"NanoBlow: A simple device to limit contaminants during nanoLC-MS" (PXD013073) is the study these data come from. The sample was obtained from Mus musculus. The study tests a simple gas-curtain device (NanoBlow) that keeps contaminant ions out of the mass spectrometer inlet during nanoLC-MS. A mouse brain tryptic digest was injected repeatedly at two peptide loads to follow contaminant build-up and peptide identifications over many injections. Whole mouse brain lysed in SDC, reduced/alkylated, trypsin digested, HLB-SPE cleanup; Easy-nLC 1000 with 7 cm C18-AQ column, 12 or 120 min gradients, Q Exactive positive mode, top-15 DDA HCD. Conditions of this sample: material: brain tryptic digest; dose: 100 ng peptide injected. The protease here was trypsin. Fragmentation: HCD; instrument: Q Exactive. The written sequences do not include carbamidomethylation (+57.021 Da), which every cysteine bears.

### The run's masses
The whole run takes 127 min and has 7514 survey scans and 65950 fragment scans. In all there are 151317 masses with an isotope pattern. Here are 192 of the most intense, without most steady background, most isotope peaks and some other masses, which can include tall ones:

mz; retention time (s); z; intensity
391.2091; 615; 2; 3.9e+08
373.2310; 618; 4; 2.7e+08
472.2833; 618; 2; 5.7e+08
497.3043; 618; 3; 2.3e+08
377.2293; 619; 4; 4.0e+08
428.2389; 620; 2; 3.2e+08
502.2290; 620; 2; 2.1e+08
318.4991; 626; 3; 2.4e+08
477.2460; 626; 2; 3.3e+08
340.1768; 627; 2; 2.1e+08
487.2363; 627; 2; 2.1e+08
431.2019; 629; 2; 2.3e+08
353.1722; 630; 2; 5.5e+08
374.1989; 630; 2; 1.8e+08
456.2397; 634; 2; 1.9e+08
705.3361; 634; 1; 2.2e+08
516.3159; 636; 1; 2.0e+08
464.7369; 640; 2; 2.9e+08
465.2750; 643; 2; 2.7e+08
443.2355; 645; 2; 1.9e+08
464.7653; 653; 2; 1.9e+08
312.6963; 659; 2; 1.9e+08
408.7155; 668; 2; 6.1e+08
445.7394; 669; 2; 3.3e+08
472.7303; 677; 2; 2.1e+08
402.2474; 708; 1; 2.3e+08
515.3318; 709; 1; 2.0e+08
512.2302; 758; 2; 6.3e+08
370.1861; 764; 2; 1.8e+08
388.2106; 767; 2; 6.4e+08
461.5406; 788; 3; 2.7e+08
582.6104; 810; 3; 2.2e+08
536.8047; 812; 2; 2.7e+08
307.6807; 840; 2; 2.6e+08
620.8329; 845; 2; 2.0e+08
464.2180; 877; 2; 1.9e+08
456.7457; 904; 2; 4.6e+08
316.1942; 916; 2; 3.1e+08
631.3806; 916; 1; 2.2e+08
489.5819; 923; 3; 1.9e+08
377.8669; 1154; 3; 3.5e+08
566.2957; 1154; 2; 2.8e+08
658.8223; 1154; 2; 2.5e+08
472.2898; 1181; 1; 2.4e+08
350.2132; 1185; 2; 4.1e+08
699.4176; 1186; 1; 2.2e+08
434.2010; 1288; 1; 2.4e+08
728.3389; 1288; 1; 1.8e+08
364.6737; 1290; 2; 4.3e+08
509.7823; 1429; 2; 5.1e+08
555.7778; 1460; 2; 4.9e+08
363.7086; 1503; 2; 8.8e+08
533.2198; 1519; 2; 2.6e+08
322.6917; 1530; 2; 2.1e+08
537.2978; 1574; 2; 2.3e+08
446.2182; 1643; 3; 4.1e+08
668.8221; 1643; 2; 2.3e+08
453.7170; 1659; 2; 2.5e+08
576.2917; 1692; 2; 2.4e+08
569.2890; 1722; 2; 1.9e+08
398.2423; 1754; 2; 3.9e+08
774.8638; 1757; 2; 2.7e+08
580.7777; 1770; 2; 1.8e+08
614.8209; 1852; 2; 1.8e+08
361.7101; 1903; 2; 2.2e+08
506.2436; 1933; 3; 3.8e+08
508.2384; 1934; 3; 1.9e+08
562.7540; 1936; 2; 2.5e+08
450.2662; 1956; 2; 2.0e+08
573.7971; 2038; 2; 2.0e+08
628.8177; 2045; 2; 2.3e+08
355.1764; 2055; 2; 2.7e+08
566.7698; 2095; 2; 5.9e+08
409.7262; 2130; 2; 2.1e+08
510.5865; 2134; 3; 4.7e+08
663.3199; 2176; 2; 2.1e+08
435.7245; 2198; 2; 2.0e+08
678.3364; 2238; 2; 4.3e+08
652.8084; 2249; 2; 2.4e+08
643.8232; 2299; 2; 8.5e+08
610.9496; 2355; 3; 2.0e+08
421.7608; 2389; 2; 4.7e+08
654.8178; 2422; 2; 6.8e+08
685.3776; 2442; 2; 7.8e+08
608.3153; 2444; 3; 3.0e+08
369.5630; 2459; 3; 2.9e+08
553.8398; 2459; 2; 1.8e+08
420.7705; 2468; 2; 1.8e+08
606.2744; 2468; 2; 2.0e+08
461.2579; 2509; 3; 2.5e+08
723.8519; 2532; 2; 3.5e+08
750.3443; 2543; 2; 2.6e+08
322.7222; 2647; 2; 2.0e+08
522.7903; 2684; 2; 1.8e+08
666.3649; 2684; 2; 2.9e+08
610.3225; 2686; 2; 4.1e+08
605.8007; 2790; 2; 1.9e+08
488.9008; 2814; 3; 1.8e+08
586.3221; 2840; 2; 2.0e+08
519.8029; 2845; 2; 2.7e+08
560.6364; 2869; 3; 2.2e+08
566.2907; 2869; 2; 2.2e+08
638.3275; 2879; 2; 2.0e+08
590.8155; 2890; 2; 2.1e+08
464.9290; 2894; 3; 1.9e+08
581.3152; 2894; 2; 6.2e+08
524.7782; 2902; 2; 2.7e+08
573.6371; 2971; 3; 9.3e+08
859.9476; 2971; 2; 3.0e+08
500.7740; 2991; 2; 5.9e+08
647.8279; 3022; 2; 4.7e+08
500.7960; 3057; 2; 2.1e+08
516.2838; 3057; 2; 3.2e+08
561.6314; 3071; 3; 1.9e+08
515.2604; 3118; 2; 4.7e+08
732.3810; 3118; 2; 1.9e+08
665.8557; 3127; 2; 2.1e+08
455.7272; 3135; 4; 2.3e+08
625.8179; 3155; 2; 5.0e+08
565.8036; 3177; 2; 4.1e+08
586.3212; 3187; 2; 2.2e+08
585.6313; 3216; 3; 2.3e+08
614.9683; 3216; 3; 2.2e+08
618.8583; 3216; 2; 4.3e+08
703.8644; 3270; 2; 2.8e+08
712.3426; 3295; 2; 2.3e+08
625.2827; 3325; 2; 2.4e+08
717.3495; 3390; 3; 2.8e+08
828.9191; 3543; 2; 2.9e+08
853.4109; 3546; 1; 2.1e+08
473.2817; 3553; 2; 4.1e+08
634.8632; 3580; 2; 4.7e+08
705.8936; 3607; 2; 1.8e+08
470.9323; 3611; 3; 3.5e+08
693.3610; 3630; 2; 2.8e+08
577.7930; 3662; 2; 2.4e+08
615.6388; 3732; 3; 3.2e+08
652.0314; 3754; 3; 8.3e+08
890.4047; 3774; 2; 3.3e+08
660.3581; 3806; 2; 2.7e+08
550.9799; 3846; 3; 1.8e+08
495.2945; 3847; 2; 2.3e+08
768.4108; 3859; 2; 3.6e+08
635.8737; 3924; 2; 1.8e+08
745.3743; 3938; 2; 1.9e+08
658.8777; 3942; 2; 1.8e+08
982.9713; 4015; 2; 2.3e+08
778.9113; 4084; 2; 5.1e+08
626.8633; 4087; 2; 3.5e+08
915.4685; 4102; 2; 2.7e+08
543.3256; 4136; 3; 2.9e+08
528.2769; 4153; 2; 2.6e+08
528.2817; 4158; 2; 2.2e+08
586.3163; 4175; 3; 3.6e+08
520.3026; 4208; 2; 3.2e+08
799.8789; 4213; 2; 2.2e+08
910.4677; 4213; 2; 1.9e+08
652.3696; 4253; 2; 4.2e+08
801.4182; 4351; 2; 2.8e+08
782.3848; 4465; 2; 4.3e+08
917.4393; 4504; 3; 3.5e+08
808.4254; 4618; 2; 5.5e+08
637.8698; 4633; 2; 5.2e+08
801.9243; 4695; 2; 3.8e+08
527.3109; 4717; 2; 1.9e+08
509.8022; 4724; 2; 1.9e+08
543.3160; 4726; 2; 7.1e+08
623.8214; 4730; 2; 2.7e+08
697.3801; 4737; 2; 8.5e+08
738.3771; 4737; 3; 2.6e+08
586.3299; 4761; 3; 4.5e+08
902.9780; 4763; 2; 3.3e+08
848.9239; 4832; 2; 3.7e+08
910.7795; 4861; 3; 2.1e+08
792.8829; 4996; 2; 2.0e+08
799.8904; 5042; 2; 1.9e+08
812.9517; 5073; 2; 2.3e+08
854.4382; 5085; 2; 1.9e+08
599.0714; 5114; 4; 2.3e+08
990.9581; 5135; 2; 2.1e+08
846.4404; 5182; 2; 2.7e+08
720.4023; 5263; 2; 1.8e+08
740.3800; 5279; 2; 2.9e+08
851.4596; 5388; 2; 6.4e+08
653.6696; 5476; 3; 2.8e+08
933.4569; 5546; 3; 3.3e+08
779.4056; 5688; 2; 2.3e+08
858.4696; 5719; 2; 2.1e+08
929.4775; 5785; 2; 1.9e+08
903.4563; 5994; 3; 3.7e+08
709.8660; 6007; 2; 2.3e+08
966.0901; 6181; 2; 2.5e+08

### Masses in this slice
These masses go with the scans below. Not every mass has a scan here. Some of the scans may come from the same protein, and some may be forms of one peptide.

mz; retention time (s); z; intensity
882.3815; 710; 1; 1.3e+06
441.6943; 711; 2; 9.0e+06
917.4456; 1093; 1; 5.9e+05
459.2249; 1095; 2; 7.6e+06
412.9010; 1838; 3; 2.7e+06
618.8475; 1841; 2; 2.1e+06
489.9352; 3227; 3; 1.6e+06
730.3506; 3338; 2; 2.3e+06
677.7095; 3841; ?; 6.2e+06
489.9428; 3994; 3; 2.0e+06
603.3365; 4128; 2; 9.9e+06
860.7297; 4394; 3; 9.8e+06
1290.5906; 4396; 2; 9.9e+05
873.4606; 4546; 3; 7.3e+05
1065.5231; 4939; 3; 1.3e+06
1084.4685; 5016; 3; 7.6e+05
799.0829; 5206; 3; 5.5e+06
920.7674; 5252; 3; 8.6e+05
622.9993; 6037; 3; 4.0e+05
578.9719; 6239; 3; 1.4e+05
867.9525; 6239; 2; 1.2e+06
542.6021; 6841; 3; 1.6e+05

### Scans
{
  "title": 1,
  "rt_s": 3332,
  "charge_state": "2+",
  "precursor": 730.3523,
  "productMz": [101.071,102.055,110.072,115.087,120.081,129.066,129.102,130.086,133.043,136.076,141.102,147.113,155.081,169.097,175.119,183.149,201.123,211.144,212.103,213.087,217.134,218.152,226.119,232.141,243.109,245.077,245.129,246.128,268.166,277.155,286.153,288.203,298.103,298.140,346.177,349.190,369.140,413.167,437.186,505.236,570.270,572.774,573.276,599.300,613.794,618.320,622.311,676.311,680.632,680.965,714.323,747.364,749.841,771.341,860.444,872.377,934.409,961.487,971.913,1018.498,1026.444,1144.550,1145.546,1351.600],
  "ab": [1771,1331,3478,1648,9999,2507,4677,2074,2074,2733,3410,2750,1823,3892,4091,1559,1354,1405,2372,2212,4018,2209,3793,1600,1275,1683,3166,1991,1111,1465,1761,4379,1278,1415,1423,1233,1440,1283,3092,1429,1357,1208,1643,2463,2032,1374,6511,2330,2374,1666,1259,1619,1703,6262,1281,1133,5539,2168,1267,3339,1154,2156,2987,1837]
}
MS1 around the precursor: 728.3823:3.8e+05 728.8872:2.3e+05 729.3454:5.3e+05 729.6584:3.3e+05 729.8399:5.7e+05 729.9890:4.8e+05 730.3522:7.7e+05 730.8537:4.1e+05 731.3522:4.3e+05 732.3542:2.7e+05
Sequence: ESPQGEDMLNAIR
How sure: probable
Labelled peaks: Imm-Q 101.07 | a1 102.06 | y1 175.12 | y2 288.20 | y11-NH3^2 613.79 | y11^2 622.31 | y8 961.49 | y9 1018.50

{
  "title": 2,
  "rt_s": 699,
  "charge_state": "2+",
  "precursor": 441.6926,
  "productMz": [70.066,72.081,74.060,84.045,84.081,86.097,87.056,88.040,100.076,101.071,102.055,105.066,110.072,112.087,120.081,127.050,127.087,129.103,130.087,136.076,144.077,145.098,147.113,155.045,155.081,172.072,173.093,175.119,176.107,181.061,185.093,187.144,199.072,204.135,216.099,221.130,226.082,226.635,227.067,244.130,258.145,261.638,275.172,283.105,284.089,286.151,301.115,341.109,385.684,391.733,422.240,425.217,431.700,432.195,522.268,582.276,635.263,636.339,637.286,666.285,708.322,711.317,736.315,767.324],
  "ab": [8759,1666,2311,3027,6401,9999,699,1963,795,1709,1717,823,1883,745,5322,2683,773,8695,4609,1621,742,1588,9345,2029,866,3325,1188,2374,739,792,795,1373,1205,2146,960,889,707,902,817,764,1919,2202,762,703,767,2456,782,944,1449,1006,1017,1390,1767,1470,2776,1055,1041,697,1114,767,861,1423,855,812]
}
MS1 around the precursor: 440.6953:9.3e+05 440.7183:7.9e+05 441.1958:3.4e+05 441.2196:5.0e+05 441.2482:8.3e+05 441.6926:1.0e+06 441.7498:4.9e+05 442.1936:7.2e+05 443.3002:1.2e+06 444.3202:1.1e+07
Sequence: GNECFQK
How sure: secure
Labelled peaks: Imm-E-H2O 84.05 | Imm-K-NH3 84.08 | Imm-N 87.06 | Imm-Q 101.07 | Imm-E 102.06 | Imm-F 120.08 | y1-H2O 129.10 | y1-NH3 130.09 | a2 144.08 | y1 147.11 | b2-NH3 155.05 | b2 172.07 | y2-NH3 258.15 | y2 275.17 | b3-H2O 283.11 | b3-NH3 284.09 | b3 301.12 | y3 422.24 | y4 582.28 | y5 711.32

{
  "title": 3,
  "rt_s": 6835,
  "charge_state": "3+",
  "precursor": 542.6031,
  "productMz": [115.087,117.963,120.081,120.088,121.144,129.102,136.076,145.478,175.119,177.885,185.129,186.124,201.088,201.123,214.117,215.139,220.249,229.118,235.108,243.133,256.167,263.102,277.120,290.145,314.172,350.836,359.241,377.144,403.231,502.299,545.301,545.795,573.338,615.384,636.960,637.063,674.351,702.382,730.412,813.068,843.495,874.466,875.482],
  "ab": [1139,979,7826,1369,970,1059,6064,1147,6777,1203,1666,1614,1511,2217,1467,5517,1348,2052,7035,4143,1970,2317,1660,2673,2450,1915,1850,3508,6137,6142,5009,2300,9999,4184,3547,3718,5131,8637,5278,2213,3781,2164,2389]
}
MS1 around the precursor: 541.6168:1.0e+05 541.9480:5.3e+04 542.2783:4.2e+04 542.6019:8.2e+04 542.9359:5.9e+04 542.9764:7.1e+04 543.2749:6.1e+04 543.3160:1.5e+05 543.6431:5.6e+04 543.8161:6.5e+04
Sequence: DFNVGDYIEAVLDR
How sure: secure
Labelled peaks: Imm-F 120.08 | Imm-Y 136.08 | y1 175.12 | internal NV-CO 186.12 | internal EA 201.09 | internal LD-CO 201.12 | internal NV 214.12 | internal IE-CO 215.14 | internal LD 229.12 | a2 235.11 | internal IE 243.13 | b2 263.10 | y2 290.15 | internal IEA 314.17 | b3 377.14 | y3 403.23 | y4 502.30 | y5 573.34 | y6 702.38

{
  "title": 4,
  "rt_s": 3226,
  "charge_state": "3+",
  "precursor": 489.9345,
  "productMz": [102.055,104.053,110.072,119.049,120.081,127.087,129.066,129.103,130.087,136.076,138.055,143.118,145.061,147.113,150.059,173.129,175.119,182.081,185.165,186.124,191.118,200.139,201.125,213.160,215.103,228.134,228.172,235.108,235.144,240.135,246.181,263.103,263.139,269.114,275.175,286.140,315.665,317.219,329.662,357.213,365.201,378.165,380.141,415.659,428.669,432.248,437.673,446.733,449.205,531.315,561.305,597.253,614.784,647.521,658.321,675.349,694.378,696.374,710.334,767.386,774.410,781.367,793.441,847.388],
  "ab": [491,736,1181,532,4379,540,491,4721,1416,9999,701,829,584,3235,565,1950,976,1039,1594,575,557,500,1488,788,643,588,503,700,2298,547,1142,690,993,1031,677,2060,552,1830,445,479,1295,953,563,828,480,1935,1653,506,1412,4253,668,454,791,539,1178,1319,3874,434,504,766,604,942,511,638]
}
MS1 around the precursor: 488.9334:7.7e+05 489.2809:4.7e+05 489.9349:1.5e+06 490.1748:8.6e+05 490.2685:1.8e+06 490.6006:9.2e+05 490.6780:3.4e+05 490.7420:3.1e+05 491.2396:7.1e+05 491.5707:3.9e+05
Sequence: VKDFANVYVDAVK
How sure: secure
Labelled peaks: Imm-F 120.08 | y1-H2O 129.10 | y1-NH3 130.09 | Imm-Y 136.08 | y1 147.11 | internal VD 215.10 | b2 228.17 | internal DF-CO 235.11 | internal VY-CO 235.14 | y2 246.18 | internal DF 263.10 | internal VY 263.14 | internal VDA 286.14 | y3 317.22 | b6-NH3^2 329.66 | internal YVD 378.17 | y4 432.25 | internal YVDA 449.21 | y5 531.32 | b5 561.31 | b6-NH3 658.32 | b6 675.35 | y6 694.38 | b7 774.41 | y7 793.44

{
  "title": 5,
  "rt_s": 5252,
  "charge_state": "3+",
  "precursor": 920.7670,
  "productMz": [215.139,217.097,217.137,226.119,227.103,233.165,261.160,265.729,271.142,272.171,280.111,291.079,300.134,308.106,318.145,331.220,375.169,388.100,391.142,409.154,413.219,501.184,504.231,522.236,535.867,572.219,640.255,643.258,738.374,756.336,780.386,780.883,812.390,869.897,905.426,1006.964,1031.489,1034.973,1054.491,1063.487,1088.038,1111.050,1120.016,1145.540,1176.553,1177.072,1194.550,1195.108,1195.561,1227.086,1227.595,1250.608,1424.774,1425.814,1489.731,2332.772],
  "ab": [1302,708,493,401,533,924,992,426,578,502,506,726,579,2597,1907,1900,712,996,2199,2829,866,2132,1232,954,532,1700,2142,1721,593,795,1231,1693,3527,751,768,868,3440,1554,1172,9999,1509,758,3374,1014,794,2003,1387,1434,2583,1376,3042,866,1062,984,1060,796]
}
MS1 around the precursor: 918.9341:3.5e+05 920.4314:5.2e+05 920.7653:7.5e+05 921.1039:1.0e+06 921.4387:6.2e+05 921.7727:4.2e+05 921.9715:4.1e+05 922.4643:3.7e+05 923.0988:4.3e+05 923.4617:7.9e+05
Sequence: FCTLLGGTTADAM(ox)CPILEFEADRR
How sure: probable
Labelled peaks: internal TL 215.14 | a2 280.11 | b2 308.11 | y2 331.22 | internal CTL 375.17 | b3-H2O 391.14 | b3 409.15 | b4-H2O 504.23 | b4 522.24 | y13-CH4SO^2 780.39 | y13-CH4SO^2+i 780.88 | y13^2 812.39 | y14^2 869.90 | y15^2 905.43 | y19-CH4SO^2 1031.49 | y18^2 1034.97 | y19-H2O^2 1054.49 | y19^2 1063.49 | y20^2 1120.02 | y21^2 1176.55 | y22^2 1227.09 | y22^2+i 1227.60

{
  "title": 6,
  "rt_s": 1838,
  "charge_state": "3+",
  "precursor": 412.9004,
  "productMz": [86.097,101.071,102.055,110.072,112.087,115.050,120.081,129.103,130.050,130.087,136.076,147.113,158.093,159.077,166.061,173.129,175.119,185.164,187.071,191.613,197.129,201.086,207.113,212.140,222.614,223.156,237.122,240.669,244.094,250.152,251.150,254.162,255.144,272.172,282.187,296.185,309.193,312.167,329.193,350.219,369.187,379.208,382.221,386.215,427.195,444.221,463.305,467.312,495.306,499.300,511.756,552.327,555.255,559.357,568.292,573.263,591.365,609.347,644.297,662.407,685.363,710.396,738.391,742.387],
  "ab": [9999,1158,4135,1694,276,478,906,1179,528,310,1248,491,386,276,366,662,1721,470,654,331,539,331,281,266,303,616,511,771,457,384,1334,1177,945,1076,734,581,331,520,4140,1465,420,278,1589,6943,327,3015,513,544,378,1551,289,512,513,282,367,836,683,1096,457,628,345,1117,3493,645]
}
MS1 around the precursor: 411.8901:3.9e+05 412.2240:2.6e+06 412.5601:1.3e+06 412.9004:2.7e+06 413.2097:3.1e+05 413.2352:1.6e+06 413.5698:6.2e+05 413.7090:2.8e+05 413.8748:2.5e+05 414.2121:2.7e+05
Sequence: RPQIGGELGGPR
How sure: secure
Labelled peaks: Imm-L/I 86.10 | Imm-Q 101.07 | Imm-E 102.06 | Imm-R-NH3 112.09 | internal GG 115.05 | y1-NH3 158.09 | internal GE-CO 159.08 | y1 175.12 | internal GE 187.07 | b3^2 191.61 | internal GGE 244.09 | y5^2 250.15 | b2 254.16 | y2-NH3 255.14 | y2 272.17 | y3-NH3 312.17 | y3 329.19 | y4-NH3 369.19 | b3 382.22 | y4 386.22 | a4 467.31 | b4 495.31 | y5 499.30 | b5 552.33 | b6 609.35 | y7 685.36 | a7 710.40 | b7 738.39 | y8 742.39

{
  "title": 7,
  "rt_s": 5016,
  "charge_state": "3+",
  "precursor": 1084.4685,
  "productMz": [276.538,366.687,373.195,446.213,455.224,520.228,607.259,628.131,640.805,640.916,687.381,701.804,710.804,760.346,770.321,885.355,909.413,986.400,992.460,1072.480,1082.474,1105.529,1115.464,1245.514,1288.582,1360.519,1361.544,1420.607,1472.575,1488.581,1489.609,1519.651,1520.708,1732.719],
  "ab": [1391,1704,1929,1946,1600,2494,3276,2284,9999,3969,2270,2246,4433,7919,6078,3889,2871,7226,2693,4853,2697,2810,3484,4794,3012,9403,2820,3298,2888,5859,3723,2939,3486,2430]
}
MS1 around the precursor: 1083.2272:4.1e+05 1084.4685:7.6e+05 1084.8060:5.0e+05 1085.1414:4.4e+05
Sequence: VSQGHN(deam)GDLYFSNVMLQDMQTDYSCNAR
How sure: favoured
Alternatives: VSQ(deam)GHNGDLYFSNVMLQDMQTDYSCNAR (outside chance)
Labelled peaks, assuming the first: y4 520.23 | y5 607.26 | b13-H2O^2 701.80 | b13^2 710.80 | b14^2 760.35 | y6 770.32 | y7 885.36 | b9 909.41 | y8 986.40 | b10 1072.48 | y10 1245.51 | b12-H2O 1288.58 | y11 1360.52 | b13 1420.61 | y12 1488.58 | y14 1732.72

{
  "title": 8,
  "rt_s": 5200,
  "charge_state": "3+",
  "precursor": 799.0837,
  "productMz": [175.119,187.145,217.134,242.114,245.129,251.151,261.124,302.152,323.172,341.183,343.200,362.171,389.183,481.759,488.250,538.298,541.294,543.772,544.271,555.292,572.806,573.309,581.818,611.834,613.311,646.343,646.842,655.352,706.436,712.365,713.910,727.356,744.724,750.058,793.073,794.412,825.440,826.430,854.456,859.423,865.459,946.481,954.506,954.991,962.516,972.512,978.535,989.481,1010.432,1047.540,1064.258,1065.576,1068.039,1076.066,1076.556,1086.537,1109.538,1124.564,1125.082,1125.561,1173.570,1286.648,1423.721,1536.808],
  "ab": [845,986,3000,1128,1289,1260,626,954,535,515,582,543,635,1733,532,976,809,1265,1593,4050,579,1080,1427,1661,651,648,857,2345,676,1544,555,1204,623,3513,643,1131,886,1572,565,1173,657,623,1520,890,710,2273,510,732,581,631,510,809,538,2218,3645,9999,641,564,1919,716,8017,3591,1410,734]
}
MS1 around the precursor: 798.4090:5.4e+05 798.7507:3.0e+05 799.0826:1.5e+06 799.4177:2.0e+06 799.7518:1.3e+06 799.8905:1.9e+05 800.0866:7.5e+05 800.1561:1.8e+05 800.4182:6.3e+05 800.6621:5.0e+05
Sequence: FPGSVNSAVLHLSPYVNYQFR
How sure: secure
Labelled peaks: y1 175.12 | a2 217.13 | internal PGS 242.11 | b2 245.13 | internal LH 251.15 | internal PY 261.12 | b3 302.15 | internal PGSV 341.18 | b4 389.18 | b5 488.25 | y8^2 543.77 | y8^2+i 544.27 | b11^2 555.29 | b12^2 611.83 | y4 613.31 | b13-H2O^2 646.34 | b13-NH3^2 646.84 | b13^2 655.35 | y11^2 712.37 | y5 727.36 | y20^3 750.06 | p-H2O^3 793.07 | y6 826.43 | b9 859.42 | y16^2 954.51 | b10 972.51 | y7 989.48 | y18^2 1047.54 | y19^2 1076.07 | y8 1086.54 | y20^2 1124.56 | y9 1173.57 | y10 1286.65 | y11 1423.72 | y12 1536.81

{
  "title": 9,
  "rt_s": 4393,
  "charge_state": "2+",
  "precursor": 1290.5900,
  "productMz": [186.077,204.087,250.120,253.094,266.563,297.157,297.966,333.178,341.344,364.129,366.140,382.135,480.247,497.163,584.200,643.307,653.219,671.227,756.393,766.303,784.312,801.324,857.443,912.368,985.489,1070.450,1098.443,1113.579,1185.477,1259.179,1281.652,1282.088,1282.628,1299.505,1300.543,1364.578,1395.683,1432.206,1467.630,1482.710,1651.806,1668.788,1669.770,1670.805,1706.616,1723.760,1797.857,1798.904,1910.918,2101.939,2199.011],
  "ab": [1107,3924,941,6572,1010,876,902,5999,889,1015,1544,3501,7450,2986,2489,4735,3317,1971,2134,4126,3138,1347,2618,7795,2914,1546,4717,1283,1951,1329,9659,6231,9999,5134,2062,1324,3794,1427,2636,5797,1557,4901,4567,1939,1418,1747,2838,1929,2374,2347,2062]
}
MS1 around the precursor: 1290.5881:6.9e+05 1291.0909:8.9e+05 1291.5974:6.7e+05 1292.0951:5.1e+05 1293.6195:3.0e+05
Sequence: DHEDSSLQWSNPAQQTLYFGEK
How sure: secure
Labelled peaks: b2 253.09 | internal PAQ 297.16 | y3 333.18 | b3-H2O 364.13 | b3 382.14 | y4 480.25 | b4 497.16 | b5 584.20 | y5 643.31 | b6-H2O 653.22 | b6 671.23 | y6 756.39 | b7-H2O 766.30 | b7 784.31 | y7 857.44 | b8 912.37 | y8 985.49 | a9 1070.45 | b9 1098.44 | y9 1113.58 | b10 1185.48 | y11 1281.65 | p-NH3^2 1282.09 | b11 1299.51 | y12 1395.68 | b13 1467.63 | y13 1482.71 | y14-NH3 1651.81 | y14 1668.79 | b15 1723.76 | y19 2199.01

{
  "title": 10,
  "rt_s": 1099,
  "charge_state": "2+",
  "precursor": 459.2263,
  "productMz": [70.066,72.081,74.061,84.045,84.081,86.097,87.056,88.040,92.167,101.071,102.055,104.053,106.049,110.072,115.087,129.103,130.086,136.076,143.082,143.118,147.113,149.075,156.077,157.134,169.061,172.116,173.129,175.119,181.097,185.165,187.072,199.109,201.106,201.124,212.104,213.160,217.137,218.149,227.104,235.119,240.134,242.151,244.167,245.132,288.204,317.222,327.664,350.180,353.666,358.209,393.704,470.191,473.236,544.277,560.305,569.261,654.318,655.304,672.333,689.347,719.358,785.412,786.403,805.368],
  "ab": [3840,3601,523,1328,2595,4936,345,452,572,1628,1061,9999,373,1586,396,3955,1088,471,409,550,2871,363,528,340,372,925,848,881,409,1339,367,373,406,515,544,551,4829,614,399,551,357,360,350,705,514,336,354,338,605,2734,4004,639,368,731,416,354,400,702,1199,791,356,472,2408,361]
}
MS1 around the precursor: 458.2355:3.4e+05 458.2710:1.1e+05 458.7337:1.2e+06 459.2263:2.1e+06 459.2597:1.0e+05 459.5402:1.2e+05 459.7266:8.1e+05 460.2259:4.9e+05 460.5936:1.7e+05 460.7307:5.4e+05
Sequence: MPEDQVAK
How sure: secure
Labelled peaks: Imm-P 70.07 | Imm-V 72.08 | Imm-E-H2O 84.05 | Imm-K-NH3 84.08 | Imm-D 88.04 | Imm-Q 101.07 | Imm-E 102.06 | Imm-M 104.05 | y1-H2O 129.10 | y1-NH3 130.09 | y1 147.11 | internal PE-CO 199.11 | a2 201.11 | y2-NH3 201.12 | y2 218.15 | internal PE 227.10 | y3 317.22 | y7^2 393.70 | internal PEDQ 470.19 | y5 560.31 | internal PEDQV 569.26 | y6 689.35 | y7 786.40

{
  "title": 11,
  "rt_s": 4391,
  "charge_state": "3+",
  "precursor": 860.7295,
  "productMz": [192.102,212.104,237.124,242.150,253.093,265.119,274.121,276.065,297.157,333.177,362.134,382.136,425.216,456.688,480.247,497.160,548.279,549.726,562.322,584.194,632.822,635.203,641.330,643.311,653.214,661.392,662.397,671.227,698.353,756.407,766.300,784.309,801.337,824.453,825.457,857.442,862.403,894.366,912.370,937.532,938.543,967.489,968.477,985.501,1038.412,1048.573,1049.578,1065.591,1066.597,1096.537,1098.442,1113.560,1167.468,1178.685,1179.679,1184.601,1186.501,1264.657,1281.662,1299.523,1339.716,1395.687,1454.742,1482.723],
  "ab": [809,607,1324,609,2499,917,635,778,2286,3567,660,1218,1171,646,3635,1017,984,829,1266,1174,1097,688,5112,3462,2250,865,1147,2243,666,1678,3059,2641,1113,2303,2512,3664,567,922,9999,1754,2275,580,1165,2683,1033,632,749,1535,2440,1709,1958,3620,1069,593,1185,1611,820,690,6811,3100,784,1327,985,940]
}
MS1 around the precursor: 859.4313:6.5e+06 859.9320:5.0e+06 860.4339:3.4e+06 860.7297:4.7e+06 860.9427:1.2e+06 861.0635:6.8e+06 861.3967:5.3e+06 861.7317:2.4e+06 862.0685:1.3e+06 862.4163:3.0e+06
The same neutral mass as scan 9, in a different charge state and at about the same time. The peaks in common include that scan's y4, y5, y7, y8, y9, y11, y12 and y13.
Sequence: DHEDSSLQWSNPAQQTLYFGEK
How sure: secure
Labelled peaks: internal NP 212.10 | internal LQ 242.15 | b2 253.09 | internal WS 274.12 | internal PAQ 297.16 | y3 333.18 | b3 382.14 | internal PAQQ 425.22 | b8^2 456.69 | y4 480.25 | b4 497.16 | y9-H2O^2 548.28 | b9^2 549.73 | b5 584.19 | y11-NH3^2 632.82 | y11^2 641.33 | y5 643.31 | b6-H2O 653.21 | b6 671.23 | y12^2 698.35 | b7-H2O 766.30 | b7 784.31 | y7 857.44 | b8-H2O 894.37 | b8 912.37 | y8-H2O 967.49 | y8-NH3 968.48 | y8 985.50 | y9-NH3 1096.54 | b9 1098.44 | y9 1113.56 | b10-H2O 1167.47 | y10 1184.60 | y11 1281.66 | b11 1299.52 | y12 1395.69 | y13 1482.72
Apparently also in the isolation window: YTDCLQLYVNSTLK/2 at m/z 859.44, with b2 265.12 | y5 562.32 | y6 661.39 | y7 824.45 | y8 937.53 | y9 1065.59 | y10 1178.69

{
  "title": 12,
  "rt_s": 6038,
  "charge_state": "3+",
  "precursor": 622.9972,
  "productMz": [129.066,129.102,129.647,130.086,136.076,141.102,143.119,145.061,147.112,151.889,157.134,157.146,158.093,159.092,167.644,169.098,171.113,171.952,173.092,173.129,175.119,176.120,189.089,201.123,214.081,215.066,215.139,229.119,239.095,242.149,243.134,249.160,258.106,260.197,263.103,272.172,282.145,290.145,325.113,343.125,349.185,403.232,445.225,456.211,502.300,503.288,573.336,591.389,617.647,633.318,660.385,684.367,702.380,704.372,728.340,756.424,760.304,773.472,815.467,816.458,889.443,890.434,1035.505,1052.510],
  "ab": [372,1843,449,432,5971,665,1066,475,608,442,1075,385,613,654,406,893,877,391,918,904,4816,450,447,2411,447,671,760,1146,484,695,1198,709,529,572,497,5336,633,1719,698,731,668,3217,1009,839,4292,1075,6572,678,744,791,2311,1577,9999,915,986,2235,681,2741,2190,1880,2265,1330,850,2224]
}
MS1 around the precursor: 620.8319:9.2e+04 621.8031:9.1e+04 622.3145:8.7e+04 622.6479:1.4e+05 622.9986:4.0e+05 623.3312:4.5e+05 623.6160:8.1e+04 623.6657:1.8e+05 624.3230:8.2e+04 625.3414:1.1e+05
Relative to scan 3, this peptide measures about 241.18 Da heavier. Recurring here: scan 3's y1, y2, y3, y4, y5 and y6.
Sequence: LKDFNVGDYIEAVLDR
How sure: secure
Labelled peaks: Imm-Y 136.08 | internal AV-CO 143.12 | y1-NH3 158.09 | internal AV 171.11 | y1 175.12 | internal LD-CO 201.12 | internal IE-CO 215.14 | internal LD 229.12 | internal IE 243.13 | internal DF 263.10 | y2 290.15 | y3 403.23 | b8^2 445.23 | y4 502.30 | y5 573.34 | y6-H2O 684.37 | y6 702.38 | y7 815.47 | b8 889.44 | b9 1052.51

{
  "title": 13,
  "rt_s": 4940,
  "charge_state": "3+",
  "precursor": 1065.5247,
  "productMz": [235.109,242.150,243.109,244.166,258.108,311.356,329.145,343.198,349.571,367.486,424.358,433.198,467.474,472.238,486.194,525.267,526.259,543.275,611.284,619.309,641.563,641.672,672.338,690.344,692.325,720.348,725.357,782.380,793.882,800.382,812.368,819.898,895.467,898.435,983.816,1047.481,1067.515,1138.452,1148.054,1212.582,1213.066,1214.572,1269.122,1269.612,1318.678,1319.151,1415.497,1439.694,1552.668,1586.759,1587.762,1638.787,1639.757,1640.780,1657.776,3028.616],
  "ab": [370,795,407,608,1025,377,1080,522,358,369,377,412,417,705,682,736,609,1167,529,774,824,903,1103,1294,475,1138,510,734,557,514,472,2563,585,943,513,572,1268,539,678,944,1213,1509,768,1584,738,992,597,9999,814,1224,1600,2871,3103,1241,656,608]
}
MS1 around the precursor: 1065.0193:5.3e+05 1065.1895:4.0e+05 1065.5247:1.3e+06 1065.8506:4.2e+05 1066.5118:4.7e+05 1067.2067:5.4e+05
Sequence: GGNQEAVIEGSGGELGVPGSWGLQDAACHLAR with an M+2 precursor
How sure: uncertain
Labelled peaks: internal DAA 258.11 | internal QEA 329.15 | b5 486.19 | y12-H2O^2 690.34 | y15^2 819.90 | b9 898.44 | y21-NH3^2 1067.52 | y23^2 1148.05 | y24^2 1212.58 | y25^2 1269.12 | y15 1638.79

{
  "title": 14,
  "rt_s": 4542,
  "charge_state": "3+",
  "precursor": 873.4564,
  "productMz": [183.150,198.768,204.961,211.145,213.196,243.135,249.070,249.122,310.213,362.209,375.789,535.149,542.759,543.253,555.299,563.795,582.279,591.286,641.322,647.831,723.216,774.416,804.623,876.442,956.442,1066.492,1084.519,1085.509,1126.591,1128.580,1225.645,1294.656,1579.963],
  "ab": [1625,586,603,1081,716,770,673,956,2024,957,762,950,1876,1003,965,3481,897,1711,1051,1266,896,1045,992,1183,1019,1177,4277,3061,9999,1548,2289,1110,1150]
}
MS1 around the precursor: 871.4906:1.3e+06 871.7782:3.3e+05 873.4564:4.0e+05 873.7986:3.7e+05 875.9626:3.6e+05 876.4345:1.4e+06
Sequence: LPGDHSYVSQPLVVPADQQLEIGR
How sure: probable
Labelled peaks: a2 183.15 | b2 211.15 | internal LE 243.14 | internal PLV 310.21 | b10^2 542.76 | y10^2 563.80 | b11-H2O^2 582.28 | b11^2 591.29 | b12^2 647.83 | b9 956.44 | b10-H2O 1066.49 | b10 1084.52 | y10 1126.59 | b21-H2O^2 1128.58 | y11 1225.65 | b12 1294.66

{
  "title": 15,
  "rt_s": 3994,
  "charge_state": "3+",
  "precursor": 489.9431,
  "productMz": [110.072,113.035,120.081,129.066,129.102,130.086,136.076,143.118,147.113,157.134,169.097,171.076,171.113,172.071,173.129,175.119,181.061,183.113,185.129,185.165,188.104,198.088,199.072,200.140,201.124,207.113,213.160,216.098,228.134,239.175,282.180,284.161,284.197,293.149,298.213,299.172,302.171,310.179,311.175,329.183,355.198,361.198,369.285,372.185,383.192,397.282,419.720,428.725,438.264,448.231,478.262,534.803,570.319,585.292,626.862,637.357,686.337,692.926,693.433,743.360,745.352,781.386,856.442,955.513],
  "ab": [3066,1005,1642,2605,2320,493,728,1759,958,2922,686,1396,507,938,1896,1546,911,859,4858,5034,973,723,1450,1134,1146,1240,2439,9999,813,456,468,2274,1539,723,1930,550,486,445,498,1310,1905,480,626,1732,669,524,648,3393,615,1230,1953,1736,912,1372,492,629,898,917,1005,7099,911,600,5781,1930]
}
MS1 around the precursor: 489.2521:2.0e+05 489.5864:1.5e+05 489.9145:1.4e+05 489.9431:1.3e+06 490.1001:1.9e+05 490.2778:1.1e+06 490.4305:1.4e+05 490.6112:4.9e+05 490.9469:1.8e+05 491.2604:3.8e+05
Sequence: TNLALVIGTHSWR
How sure: secure
Labelled peaks: Imm-H 110.07 | internal IG-CO 143.12 | internal LA-CO 157.13 | internal IG 171.11 | y1 175.12 | internal LA 185.13 | internal LV-CO 185.17 | a2 188.10 | b2-H2O 198.09 | b2-NH3 199.07 | internal NL-CO 200.14 | internal LV 213.16 | b2 216.10 | internal NL 228.13 | internal ALV 284.20 | y4^2 293.15 | internal LAL 298.21 | internal NLA 299.17 | b3-H2O 311.18 | b3 329.18 | y2 361.20 | y6^2 372.19 | b4-NH3 383.19 | internal LALV 397.28 | y7-H2O^2 419.72 | y7^2 428.73 | y3 448.23 | y8^2 478.26 | y9^2 534.80 | y10^2 570.32 | y4 585.29 | y11^2 626.86 | y5 686.34 | y6 743.36 | y7 856.44 | y8 955.51

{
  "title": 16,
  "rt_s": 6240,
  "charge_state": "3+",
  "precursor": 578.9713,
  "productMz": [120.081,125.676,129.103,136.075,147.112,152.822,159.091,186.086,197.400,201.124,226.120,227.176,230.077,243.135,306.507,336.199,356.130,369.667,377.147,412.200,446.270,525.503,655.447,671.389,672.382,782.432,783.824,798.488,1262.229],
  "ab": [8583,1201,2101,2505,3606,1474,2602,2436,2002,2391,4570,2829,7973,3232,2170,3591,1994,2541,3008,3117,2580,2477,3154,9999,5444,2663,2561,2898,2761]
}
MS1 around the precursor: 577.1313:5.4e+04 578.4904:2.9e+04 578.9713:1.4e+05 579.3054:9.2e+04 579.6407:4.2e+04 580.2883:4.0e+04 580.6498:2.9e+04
Sequence: DNFFIELGQPQWLK
How sure: probable
Labelled peaks: Imm-F 120.08 | y1-H2O 129.10 | y1 147.11 | Imm-W 159.09 | internal GQ 186.09 | internal QP 226.12 | b2 230.08 | internal IE 243.14 | y5^2 336.20 | b3 377.15 | internal PQW 412.20 | y3 446.27 | y5 671.39 | y6-NH3 782.43

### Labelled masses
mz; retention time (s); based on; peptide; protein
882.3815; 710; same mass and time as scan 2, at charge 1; GNECFQK; Stip1
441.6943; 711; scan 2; GNECFQK; Stip1
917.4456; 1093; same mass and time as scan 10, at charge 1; MPEDQVAK; Nfasc
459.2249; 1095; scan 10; MPEDQVAK; Nfasc
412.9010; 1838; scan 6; RPQIGGELGGPR; Slc8a2
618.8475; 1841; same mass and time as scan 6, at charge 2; RPQIGGELGGPR; Slc8a2
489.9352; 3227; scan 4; VKDFANVYVDAVK; Apoa1
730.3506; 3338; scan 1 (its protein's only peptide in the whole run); ESPQGEDMLNAIR; Mtss1 (rests on one peptide)
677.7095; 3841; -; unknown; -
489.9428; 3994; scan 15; TNLALVIGTHSWR; Slc8a2
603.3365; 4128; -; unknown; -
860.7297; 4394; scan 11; DHEDSSLQWSNPAQQTLYFGEK; Cadm3
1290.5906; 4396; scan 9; DHEDSSLQWSNPAQQTLYFGEK; Cadm3
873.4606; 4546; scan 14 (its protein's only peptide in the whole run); LPGDHSYVSQPLVVPADQQLEIGR; Fam171a1 (rests on one peptide)
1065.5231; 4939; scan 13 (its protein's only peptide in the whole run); GGNQEAVIEGSGGELGVPGSWGLQDAACHLAR with an M+2 precursor (uncertain); Asphd1, if the peptide is right (rests on one peptide)
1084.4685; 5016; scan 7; VSQGHN(deam)GDLYFSNVMLQDMQTDYSCNAR (site uncertain); Nfasc
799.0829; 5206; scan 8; FPGSVNSAVLHLSPYVNYQFR; Nfasc
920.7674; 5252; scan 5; FCTLLGGTTADAM(ox)CPILEFEADRR; Atp6v0d1
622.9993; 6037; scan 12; LKDFNVGDYIEAVLDR; Pygb
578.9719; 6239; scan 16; DNFFIELGQPQWLK; Slc8a2
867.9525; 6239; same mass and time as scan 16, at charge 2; DNFFIELGQPQWLK; Slc8a2
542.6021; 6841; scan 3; DFNVGDYIEAVLDR; Pygb

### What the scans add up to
- Scans 3 and 12: 2 peptides of Glycogen phosphorylase, brain form (Pygb, Q8CI94). These scans cover residues 255-270 of its 843 residues.
- Scans 6, 15 and 16: 3 peptides of Sodium/calcium exchanger 2 (Slc8a2, Q8K596). These scans cover residues 605-618, 680-692 and 878-889 of its 921 residues.
- Scans 7, 8 and 10: 3 peptides of Neurofascin (Nfasc, Q810U3). These scans cover residues 189-216, 527-534 and 681-701 of its 1240 residues.